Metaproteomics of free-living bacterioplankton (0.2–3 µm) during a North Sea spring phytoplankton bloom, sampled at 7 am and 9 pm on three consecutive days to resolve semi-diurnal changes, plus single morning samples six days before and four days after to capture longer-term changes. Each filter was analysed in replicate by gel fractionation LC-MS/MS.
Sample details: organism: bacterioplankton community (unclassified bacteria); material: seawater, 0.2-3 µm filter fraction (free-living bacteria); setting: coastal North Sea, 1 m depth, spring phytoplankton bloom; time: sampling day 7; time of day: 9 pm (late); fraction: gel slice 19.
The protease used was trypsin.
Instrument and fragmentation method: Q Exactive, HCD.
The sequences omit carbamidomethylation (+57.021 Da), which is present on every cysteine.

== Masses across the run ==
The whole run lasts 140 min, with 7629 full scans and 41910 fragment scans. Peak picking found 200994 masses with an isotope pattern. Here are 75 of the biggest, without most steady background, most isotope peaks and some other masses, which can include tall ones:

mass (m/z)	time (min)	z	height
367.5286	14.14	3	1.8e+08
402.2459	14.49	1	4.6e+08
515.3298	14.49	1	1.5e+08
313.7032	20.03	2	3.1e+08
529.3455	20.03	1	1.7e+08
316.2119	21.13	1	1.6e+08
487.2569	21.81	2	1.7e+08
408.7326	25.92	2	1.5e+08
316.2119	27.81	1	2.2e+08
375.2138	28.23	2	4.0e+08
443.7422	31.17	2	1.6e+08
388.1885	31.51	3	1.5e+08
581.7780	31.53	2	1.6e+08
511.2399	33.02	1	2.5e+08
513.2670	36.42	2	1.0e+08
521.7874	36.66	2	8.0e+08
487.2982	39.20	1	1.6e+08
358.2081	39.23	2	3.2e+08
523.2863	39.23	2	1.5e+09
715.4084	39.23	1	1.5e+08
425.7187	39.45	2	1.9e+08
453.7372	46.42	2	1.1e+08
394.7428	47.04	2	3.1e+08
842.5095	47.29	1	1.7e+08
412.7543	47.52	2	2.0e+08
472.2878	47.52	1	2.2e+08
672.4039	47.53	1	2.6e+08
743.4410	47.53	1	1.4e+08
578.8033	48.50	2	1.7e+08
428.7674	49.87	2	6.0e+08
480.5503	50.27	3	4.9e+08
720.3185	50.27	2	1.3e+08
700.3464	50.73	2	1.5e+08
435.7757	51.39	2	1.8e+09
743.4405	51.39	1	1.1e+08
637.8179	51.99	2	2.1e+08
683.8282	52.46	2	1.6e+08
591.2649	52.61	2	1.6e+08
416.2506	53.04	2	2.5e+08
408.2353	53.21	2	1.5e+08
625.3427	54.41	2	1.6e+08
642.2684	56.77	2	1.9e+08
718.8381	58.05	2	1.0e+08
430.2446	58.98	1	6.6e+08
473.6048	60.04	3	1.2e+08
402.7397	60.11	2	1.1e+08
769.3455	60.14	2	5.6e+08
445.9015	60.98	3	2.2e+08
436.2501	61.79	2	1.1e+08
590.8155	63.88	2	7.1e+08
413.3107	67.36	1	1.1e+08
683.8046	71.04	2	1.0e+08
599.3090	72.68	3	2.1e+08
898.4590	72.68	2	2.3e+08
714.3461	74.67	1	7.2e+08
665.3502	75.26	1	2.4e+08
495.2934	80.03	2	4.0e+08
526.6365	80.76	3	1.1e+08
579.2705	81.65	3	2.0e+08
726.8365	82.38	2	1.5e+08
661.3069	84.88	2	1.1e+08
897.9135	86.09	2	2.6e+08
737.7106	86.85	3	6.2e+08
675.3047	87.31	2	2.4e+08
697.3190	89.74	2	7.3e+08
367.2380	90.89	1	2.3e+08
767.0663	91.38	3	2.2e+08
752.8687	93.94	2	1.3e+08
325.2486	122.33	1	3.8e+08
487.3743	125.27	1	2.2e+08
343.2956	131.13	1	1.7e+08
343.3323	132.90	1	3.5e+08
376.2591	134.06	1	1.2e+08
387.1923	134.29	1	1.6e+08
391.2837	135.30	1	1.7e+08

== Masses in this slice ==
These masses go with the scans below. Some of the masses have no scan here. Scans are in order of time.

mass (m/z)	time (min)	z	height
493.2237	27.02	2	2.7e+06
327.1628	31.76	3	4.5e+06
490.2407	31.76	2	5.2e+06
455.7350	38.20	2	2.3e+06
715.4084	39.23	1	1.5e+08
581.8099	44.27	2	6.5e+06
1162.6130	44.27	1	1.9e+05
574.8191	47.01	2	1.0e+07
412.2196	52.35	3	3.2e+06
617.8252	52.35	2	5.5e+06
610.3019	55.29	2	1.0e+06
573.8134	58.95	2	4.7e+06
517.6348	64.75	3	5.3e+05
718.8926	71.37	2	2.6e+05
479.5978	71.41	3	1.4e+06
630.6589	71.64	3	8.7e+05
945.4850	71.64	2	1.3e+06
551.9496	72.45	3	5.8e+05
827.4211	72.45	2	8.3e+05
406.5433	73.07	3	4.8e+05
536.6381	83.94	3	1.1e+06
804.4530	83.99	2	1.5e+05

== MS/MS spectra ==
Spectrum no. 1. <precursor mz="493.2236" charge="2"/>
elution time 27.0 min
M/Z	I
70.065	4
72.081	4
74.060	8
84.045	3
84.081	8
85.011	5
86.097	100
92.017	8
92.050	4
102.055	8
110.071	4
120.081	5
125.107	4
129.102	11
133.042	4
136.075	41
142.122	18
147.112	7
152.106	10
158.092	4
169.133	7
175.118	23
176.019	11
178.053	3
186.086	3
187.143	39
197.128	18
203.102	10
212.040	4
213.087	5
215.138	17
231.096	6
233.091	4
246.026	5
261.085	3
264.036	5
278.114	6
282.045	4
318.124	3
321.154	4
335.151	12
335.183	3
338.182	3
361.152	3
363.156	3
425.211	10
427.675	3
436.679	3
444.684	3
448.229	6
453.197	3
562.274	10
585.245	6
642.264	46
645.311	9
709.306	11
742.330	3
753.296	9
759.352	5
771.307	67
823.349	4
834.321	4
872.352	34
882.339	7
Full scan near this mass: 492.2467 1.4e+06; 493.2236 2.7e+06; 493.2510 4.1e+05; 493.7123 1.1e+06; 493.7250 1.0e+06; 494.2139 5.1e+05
Sequence: LTEGCSYR
Assignment confidence: almost certain
Also possible: none
Peaks accounted for: 175.118 y1, 338.182 y2, 425.211 y3, 585.245 y4, 642.264 y5, 771.307 y6, 872.352 y7, 436.679 y7²⁺, 215.138 b2, 158.092 y1-NH3, 321.154 y2-NH3, 753.296 y6-H2O, 427.675 y7-H2O²⁺, 197.128 b2-H2O, 187.143 a2, 203.102 int. TE-CO, 213.087 int. TE-H2O, 231.096 int. TE, 74.060 immonium T, 84.045 immonium E-H2O, 86.097 immonium L/I, 102.055 immonium E, 133.042 immonium C(cam), 136.075 immonium Y

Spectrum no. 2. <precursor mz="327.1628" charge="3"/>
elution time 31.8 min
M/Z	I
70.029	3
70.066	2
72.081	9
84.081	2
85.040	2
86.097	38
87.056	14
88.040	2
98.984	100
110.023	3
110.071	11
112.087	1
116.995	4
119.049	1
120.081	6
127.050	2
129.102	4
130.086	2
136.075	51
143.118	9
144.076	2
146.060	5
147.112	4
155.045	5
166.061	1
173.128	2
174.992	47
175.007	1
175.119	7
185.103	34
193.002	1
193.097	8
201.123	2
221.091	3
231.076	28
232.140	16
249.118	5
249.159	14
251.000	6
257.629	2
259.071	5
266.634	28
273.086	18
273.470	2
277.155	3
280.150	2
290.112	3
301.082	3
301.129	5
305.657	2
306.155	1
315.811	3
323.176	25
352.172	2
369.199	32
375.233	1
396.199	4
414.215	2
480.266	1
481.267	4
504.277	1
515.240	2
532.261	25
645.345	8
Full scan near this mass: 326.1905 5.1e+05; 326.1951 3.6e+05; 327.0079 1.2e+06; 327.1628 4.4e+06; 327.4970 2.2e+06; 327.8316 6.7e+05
Sequence: NGYLYHGR
Assignment confidence: almost certain
Also possible: none
Peaks accounted for: 175.119 y1, 232.140 y2, 369.199 y3, 185.103 y3²⁺, 532.261 y4, 266.634 y4²⁺, 645.345 y5, 323.176 y5²⁺, 352.172 y3-NH3, 515.240 y4-NH3, 396.199 y6-NH3²⁺, 155.045 b2-NH3, 87.056 a1, 144.076 a2, 193.097 int. GY-CO, 221.091 int. GY, 249.159 int. YL-CO, 277.155 int. YL, 301.129 int. YH, 414.215 int. LYH, 86.097 immonium L/I, 110.071 immonium H, 112.087 immonium R-NH3, 136.075 immonium Y

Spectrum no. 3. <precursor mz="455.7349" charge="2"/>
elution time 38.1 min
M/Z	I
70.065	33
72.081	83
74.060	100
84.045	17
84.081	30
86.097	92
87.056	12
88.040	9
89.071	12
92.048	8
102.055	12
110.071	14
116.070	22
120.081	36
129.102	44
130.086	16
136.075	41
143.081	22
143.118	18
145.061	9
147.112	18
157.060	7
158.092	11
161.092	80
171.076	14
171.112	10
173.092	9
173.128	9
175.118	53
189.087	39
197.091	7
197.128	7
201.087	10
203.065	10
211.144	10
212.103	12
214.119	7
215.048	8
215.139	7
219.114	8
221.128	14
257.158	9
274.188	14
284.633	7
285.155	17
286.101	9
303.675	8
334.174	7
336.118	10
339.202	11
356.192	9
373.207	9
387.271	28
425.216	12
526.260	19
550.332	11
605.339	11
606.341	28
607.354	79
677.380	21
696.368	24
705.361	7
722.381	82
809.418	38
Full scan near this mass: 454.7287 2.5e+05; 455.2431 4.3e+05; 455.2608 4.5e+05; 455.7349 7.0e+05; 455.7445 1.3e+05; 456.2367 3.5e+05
Sequence: TSDGYIVR
Assignment confidence: almost certain
Also possible: none
Peaks accounted for: 175.118 y1, 274.188 y2, 387.271 y3, 550.332 y4, 607.354 y5, 722.381 y6, 809.418 y7, 189.087 b2, 158.092 y1-NH3, 257.158 y2-NH3, 705.361 y6-NH3, 171.076 b2-H2O, 286.101 b3-H2O, 74.060 a1, 161.092 a2, 203.065 int. SD, 334.174 int. GYI, 336.118 int. DGY, 72.081 immonium V, 86.097 immonium L/I, 88.040 immonium D, 136.075 immonium Y

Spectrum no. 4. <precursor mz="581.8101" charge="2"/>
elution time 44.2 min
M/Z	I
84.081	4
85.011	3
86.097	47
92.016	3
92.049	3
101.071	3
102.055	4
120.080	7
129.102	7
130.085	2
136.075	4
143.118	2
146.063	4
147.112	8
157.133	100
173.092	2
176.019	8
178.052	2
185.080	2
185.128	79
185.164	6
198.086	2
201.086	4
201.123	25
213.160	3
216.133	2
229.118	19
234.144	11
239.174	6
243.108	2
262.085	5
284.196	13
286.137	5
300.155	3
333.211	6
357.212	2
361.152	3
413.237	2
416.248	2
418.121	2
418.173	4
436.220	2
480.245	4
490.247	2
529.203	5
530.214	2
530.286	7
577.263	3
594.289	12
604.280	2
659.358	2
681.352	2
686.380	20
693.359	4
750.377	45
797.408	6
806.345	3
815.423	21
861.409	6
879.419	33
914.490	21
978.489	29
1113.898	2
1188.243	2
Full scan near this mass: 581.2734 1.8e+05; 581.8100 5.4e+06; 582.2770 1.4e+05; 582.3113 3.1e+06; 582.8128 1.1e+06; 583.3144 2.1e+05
Sequence: AIVEGVNM(+15.99)VSK
Assignment confidence: almost certain
Also possible: none
Peaks accounted for: 147.112 y1, 234.144 y2, 333.211 y3, 480.245 y4, 594.289 y5, 693.359 y6, 750.377 y7, 879.419 y8, 978.489 y9, 185.128 b2, 284.196 b3, 413.237 b4, 129.102 y1-H2O, 130.085 y1-NH3, 216.133 y2-H2O, 416.248 y4-CH4SO, 577.263 y5-NH3, 686.380 y7-CH4SO, 815.423 y8-CH4SO, 861.409 y8-H2O, 914.490 y9-CH4SO, 157.133 a2, 185.164 int. IV-CO, 201.123 int. VE-CO, 213.160 int. IV, 229.118 int. VE, 262.085 int. NM(+15.99), 286.137 int. VEG, 361.152 int. VNM(+15.99), 418.173 int. GVNM(+15.99), 84.081 immonium K-NH3, 86.097 immonium L/I, 102.055 immonium E

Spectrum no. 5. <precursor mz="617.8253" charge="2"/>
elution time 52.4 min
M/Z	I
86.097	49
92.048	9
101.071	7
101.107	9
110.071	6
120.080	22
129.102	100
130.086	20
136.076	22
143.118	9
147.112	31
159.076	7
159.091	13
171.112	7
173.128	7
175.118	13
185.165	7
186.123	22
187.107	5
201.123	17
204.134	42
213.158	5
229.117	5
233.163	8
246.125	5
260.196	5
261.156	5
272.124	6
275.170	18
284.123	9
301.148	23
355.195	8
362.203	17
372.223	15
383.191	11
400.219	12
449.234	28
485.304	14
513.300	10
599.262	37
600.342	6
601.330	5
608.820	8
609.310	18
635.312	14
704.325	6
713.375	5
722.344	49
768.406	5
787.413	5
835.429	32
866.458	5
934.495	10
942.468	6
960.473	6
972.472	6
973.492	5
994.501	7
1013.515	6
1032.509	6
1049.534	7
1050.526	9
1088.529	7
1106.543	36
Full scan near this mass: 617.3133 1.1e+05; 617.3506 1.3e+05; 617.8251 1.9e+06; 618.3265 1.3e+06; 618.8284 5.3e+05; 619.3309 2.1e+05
Sequence: KGDVISWSSAGK
Assignment confidence: almost certain
Also possible: none
Peaks accounted for: 147.112 y1, 204.134 y2, 275.170 y3, 362.203 y4, 449.234 y5, 635.312 y6, 722.344 y7, 835.429 y8, 934.495 y9, 1049.534 y10, 1106.543 y11, 186.123 b2, 301.148 b3, 400.219 b4, 513.300 b5, 960.473 b9, 1088.529 b11, 129.102 y1-H2O, 130.086 y1-NH3, 187.107 y2-NH3, 704.325 y7-H2O, 1032.509 y10-NH3, 284.123 b3-NH3, 383.191 b4-NH3, 768.406 b7-H2O, 942.468 b9-H2O, 101.107 a1, 372.223 a4, 485.304 a5, 608.820 p-H2O²⁺, 609.310 p-NH3²⁺, 159.076 int. SA, 173.128 int. IS-CO, 185.165 int. VI-CO, 201.123 int. IS, 213.158 int. VI, 272.124 int. GDV, 86.097 immonium L/I, 159.091 immonium W

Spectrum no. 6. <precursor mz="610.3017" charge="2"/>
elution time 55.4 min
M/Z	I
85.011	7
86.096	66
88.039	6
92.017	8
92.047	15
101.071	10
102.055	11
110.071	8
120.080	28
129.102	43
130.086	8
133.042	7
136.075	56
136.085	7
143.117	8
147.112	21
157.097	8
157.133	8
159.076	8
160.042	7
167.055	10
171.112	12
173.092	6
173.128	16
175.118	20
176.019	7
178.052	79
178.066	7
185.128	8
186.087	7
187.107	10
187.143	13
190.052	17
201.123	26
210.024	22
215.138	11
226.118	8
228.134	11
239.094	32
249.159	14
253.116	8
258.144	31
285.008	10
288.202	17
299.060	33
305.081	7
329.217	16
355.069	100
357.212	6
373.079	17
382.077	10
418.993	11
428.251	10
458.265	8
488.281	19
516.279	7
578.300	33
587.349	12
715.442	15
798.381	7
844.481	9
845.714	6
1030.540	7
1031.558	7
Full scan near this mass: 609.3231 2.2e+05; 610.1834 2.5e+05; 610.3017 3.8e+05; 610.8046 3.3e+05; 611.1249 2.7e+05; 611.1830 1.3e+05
Sequence: (+42.01)-M(+15.99)DAEKVAELR
Assignment confidence: almost certain
Also possible: none
Peaks accounted for: 175.118 y1, 288.202 y2, 488.281 y4, 587.349 y5, 715.442 y6, 844.481 y7, 458.265 y8²⁺, 1030.540 y9, 190.052 b1, 305.081 b2, 578.300 p-CH4SO²⁺, 86.096 immonium L/I, 88.039 immonium D, 102.055 immonium E

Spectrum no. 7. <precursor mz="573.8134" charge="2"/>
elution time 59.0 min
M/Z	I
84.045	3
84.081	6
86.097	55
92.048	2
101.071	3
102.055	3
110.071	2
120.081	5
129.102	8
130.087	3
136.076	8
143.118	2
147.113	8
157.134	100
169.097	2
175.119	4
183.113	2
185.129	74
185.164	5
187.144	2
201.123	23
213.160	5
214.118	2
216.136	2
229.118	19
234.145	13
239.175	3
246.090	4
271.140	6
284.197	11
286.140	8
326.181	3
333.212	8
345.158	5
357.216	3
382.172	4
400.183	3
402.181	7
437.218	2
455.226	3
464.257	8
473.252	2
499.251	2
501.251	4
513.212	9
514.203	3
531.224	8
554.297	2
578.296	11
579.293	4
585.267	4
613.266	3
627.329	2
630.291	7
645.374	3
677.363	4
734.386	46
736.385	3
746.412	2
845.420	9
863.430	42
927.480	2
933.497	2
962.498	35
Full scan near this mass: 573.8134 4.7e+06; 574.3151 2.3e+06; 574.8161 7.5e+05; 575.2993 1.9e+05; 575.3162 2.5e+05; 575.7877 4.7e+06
Compared with scan 4, the neutral mass is about 15.99 Da lighter. Recurring here: that scan's b2, b3, y1, y2 and y3. Moved by the same mass: that scan's y4 to 464.257, y5 to 578.296, y6 to 677.363, y7 to 734.386, y8 to 863.430.
Sequence: AIVEGVNMVSK
Assignment confidence: almost certain
Also possible: none
Peaks accounted for: 147.113 y1, 234.145 y2, 333.212 y3, 464.257 y4, 578.296 y5, 677.363 y6, 734.386 y7, 863.430 y8, 962.498 y9, 185.129 b2, 284.197 b3, 129.102 y1-H2O, 130.087 y1-NH3, 216.136 y2-H2O, 845.420 y8-H2O, 157.134 a2, 185.164 int. IV-CO, 201.123 int. VE-CO, 213.160 int. IV, 214.118 int. VN, 229.118 int. VE, 246.090 int. NM, 271.140 int. GVN, 286.140 int. VEG, 345.158 int. VNM, 400.183 int. EGVN, 402.181 int. GVNM, 84.045 immonium E-H2O, 84.081 immonium K-NH3, 86.097 immonium L/I, 102.055 immonium E

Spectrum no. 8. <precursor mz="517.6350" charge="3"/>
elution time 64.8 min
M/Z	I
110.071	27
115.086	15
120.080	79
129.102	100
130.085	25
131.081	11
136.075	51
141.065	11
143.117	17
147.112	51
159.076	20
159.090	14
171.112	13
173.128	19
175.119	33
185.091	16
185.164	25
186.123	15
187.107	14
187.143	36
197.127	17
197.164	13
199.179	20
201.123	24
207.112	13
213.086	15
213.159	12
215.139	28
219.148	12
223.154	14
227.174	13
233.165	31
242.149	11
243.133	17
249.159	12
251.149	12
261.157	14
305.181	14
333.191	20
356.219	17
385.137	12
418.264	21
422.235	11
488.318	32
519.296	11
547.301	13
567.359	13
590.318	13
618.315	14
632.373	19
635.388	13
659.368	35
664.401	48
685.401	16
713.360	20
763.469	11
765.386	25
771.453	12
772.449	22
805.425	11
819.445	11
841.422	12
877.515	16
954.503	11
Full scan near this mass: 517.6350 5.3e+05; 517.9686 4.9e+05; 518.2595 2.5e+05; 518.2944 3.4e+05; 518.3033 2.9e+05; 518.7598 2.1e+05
Sequence: KLIELIQTHDVNK
Assignment confidence: highly likely
Also possible: none
Peaks accounted for: 147.112 y1, 261.157 y2, 131.081 y2²⁺, 713.360 y6, 841.422 y7, 954.503 y8, 129.102 y1-H2O, 130.085 y1-NH3, 110.071 immonium H

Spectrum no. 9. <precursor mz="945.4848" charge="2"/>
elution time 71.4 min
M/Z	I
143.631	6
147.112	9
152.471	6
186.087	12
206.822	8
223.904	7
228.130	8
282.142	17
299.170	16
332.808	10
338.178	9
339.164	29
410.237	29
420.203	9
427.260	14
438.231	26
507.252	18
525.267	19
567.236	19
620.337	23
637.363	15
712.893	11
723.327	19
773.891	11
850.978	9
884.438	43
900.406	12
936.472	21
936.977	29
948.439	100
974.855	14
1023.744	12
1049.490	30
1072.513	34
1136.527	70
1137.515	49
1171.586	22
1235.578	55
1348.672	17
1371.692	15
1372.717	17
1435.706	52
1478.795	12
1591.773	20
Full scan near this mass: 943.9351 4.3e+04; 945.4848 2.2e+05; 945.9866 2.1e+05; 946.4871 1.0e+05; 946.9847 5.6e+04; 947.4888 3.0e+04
Sequence: QGLGVSIVSTPKGVM(+15.99)SDQA
Assignment confidence: highly likely
Also possible: none
Peaks accounted for: 948.439 y9, 1049.490 y10, 1136.527 y11, 1235.578 y12, 1348.672 y13, 1435.706 y14, 186.087 b2, 299.170 b3, 884.438 y9-CH4SO, 1171.586 y12-CH4SO, 282.142 b3-NH3, 338.178 b4-H2O, 339.164 b4-NH3, 438.231 b5-NH3, 525.267 b6-NH3, 637.363 b7-H2O, 936.472 p-H2O²⁺, 936.977 p-NH3²⁺

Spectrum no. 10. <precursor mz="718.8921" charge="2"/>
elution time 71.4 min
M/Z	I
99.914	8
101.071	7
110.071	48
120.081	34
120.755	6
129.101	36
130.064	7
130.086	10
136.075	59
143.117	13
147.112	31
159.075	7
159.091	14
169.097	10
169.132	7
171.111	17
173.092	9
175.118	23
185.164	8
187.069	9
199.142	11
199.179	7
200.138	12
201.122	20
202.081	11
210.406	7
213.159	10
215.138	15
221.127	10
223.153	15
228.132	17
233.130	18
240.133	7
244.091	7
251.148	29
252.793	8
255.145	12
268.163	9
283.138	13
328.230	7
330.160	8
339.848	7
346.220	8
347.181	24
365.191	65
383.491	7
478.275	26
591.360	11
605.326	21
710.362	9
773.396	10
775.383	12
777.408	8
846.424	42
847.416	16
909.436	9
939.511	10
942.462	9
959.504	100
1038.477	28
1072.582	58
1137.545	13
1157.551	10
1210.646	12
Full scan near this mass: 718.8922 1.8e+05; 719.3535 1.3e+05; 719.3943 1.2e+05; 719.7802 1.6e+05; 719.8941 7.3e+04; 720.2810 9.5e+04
Sequence: NLHIIAVCNIGGR
Assignment confidence: almost certain
Also possible: none
Peaks accounted for: 175.118 y1, 775.383 y7, 846.424 y8, 959.504 y9, 1072.582 y10, 605.326 y11²⁺, 228.132 b2, 365.191 b3, 478.275 b4, 591.360 b5, 347.181 b3-H2O, 200.138 a2, 143.117 int. AV-CO, 171.111 int. AV, 223.153 int. LH-CO, 251.148 int. LH, 110.071 immonium H

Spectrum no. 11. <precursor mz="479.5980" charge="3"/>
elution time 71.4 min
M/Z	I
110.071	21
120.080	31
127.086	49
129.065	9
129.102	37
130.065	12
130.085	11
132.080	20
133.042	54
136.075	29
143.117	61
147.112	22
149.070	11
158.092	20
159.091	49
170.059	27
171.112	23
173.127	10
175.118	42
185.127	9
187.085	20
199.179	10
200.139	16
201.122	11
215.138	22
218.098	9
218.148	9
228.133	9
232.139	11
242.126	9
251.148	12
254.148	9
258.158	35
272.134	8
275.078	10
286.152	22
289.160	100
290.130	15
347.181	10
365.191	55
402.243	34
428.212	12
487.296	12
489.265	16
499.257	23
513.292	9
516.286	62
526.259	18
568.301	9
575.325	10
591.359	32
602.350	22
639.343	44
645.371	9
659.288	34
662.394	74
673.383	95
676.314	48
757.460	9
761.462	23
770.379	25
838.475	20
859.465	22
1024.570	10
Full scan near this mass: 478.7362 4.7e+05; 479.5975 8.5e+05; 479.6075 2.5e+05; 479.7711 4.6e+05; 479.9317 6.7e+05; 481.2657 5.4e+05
The same neutral mass as scan 10, in a different charge state and at about the same time. The peaks in common include scan 10's b2, b3, b5 and y1.
Sequence: NLHIIAVCNIGGR
Assignment confidence: almost certain
Also possible: none
Peaks accounted for: 175.118 y1, 232.139 y2, 289.160 y3, 402.243 y4, 516.286 y5, 676.314 y6, 228.133 b2, 365.191 b3, 591.359 b5, 662.394 b6, 761.462 b7, 158.092 y1-NH3, 272.134 y3-NH3, 499.257 y5-NH3, 659.288 y6-NH3, 347.181 b3-H2O, 645.371 b6-NH3, 200.139 a2, 110.071 immonium H, 133.042 immonium C(cam)

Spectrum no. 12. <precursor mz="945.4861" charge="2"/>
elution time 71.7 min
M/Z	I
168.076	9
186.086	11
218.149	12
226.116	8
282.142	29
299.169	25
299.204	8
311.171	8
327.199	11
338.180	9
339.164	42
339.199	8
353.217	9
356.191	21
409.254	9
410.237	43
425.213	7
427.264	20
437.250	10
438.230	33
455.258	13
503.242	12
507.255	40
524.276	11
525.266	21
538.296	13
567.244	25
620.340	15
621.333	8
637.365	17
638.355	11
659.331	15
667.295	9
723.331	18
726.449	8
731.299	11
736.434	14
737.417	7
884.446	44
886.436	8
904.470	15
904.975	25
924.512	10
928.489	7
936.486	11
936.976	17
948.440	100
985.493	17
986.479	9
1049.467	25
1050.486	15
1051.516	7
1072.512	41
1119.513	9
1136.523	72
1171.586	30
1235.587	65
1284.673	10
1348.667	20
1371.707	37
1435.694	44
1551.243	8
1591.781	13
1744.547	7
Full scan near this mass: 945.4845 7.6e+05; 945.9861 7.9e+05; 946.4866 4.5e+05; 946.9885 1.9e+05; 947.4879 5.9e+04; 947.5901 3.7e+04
The same precursor as scan 9 and at about the same time. Recurring here: that scan's b2, b3, y9, y11, y12, y13 and y14.
Sequence: QGLGVSIVSTPKGVM(+15.99)SDQA
Assignment confidence: highly likely
Also possible: none
Peaks accounted for: 948.440 y9, 1136.523 y11, 1235.587 y12, 1348.667 y13, 1435.694 y14, 1591.781 y16, 186.086 b2, 299.169 b3, 356.191 b4, 455.258 b5, 884.446 y9-CH4SO, 985.493 y10-CH4SO, 1171.586 y12-CH4SO, 1284.673 y13-CH4SO, 1371.707 y14-CH4SO, 168.076 b2-H2O, 282.142 b3-NH3, 338.180 b4-H2O, 339.164 b4-NH3, 437.250 b5-H2O, 438.230 b5-NH3, 524.276 b6-H2O, 525.266 b6-NH3, 637.365 b7-H2O, 736.434 b8-H2O, 737.417 b8-NH3, 924.512 b10-H2O, 427.264 a5, 936.976 p-NH3²⁺, 327.199 int. TPK

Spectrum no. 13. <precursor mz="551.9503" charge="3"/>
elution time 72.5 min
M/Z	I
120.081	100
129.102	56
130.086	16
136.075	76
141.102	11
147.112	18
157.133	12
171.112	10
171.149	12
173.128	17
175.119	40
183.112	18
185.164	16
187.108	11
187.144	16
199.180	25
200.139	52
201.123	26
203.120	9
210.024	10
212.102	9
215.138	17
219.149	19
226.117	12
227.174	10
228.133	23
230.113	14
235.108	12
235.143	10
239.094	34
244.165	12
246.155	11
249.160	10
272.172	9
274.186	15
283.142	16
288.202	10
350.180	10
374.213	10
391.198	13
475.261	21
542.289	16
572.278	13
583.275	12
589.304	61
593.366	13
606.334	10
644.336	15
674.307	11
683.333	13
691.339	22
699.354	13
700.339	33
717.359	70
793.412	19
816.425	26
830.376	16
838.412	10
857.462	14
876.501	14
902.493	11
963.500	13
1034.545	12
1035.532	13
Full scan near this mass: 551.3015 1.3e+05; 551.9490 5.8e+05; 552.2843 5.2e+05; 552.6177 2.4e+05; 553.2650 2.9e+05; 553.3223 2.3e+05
Sequence: NLYTQAFVQNTQAR
Assignment confidence: almost certain
Also possible: none
Peaks accounted for: 175.119 y1, 246.155 y2, 374.213 y3, 475.261 y4, 589.304 y5, 717.359 y6, 816.425 y7, 963.500 y8, 1034.545 y9, 228.133 b2, 391.198 b3, 691.339 b6, 838.412 b7, 572.278 y5-NH3, 699.354 y6-H2O, 700.339 y6-NH3, 350.180 y6-H2O²⁺, 674.307 b6-NH3, 200.139 a2, 212.102 int. TQ-H2O, 230.113 int. TQ, 120.081 immonium F, 136.075 immonium Y

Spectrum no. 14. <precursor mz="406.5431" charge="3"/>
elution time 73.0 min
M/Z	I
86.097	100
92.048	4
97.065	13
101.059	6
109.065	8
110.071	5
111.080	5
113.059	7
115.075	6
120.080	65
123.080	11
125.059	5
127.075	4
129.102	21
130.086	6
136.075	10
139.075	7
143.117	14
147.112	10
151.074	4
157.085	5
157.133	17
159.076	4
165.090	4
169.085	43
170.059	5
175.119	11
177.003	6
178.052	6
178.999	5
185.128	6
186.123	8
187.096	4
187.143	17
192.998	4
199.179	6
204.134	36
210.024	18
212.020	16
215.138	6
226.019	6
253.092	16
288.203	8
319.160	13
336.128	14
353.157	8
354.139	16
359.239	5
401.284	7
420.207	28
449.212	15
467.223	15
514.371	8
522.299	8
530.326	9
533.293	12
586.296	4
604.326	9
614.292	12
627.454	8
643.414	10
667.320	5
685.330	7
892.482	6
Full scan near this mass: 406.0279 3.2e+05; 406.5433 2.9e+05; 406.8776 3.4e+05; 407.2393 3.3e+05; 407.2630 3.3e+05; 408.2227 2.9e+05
Sequence: no reliable match

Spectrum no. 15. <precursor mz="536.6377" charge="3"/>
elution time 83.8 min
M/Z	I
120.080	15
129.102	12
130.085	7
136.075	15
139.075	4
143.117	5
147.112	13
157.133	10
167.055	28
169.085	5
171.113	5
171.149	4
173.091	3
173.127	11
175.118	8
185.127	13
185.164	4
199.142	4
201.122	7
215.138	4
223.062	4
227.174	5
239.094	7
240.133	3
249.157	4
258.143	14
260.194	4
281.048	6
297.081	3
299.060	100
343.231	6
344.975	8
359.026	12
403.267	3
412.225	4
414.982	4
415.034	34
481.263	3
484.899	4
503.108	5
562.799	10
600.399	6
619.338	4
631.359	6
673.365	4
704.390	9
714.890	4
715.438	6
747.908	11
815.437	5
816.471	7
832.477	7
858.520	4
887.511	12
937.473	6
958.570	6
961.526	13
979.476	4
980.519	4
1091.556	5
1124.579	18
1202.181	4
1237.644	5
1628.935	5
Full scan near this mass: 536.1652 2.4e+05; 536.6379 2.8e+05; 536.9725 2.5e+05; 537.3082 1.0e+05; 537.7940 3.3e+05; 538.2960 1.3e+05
Sequence: ISGLIYEETRSVLK
Assignment confidence: almost certain
Also possible: none
Peaks accounted for: 147.112 y1, 260.194 y2, 832.477 y7, 961.526 y8, 481.263 y8²⁺, 1124.579 y9, 562.799 y9²⁺, 619.338 y10²⁺, 704.390 y12²⁺, 747.908 y13²⁺, 201.122 b2, 258.143 b3, 129.102 y1-H2O, 130.085 y1-NH3, 215.138 y4-NH3²⁺, 240.133 b3-H2O, 173.127 a2, 136.075 immonium Y

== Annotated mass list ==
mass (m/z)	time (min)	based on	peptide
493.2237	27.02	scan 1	LTEGCSYR
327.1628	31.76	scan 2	NGYLYHGR
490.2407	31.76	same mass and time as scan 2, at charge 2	NGYLYHGR
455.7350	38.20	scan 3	TSDGYIVR
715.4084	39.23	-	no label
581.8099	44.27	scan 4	AIVEGVNM(+15.99)VSK
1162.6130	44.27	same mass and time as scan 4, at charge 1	AIVEGVNM(+15.99)VSK
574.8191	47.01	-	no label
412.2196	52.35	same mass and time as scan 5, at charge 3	KGDVISWSSAGK
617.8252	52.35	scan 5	KGDVISWSSAGK
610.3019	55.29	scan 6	(+42.01)-M(+15.99)DAEKVAELR
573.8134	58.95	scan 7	AIVEGVNMVSK
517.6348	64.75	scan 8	KLIELIQTHDVNK
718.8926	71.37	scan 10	NLHIIAVCNIGGR
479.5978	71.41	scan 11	NLHIIAVCNIGGR
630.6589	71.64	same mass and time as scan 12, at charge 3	QGLGVSIVSTPKGVM(+15.99)SDQA
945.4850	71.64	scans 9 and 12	QGLGVSIVSTPKGVM(+15.99)SDQA
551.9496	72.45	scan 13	NLYTQAFVQNTQAR
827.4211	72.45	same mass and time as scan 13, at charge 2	NLYTQAFVQNTQAR
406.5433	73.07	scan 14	no label
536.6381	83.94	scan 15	ISGLIYEETRSVLK
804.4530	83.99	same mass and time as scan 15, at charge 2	ISGLIYEETRSVLK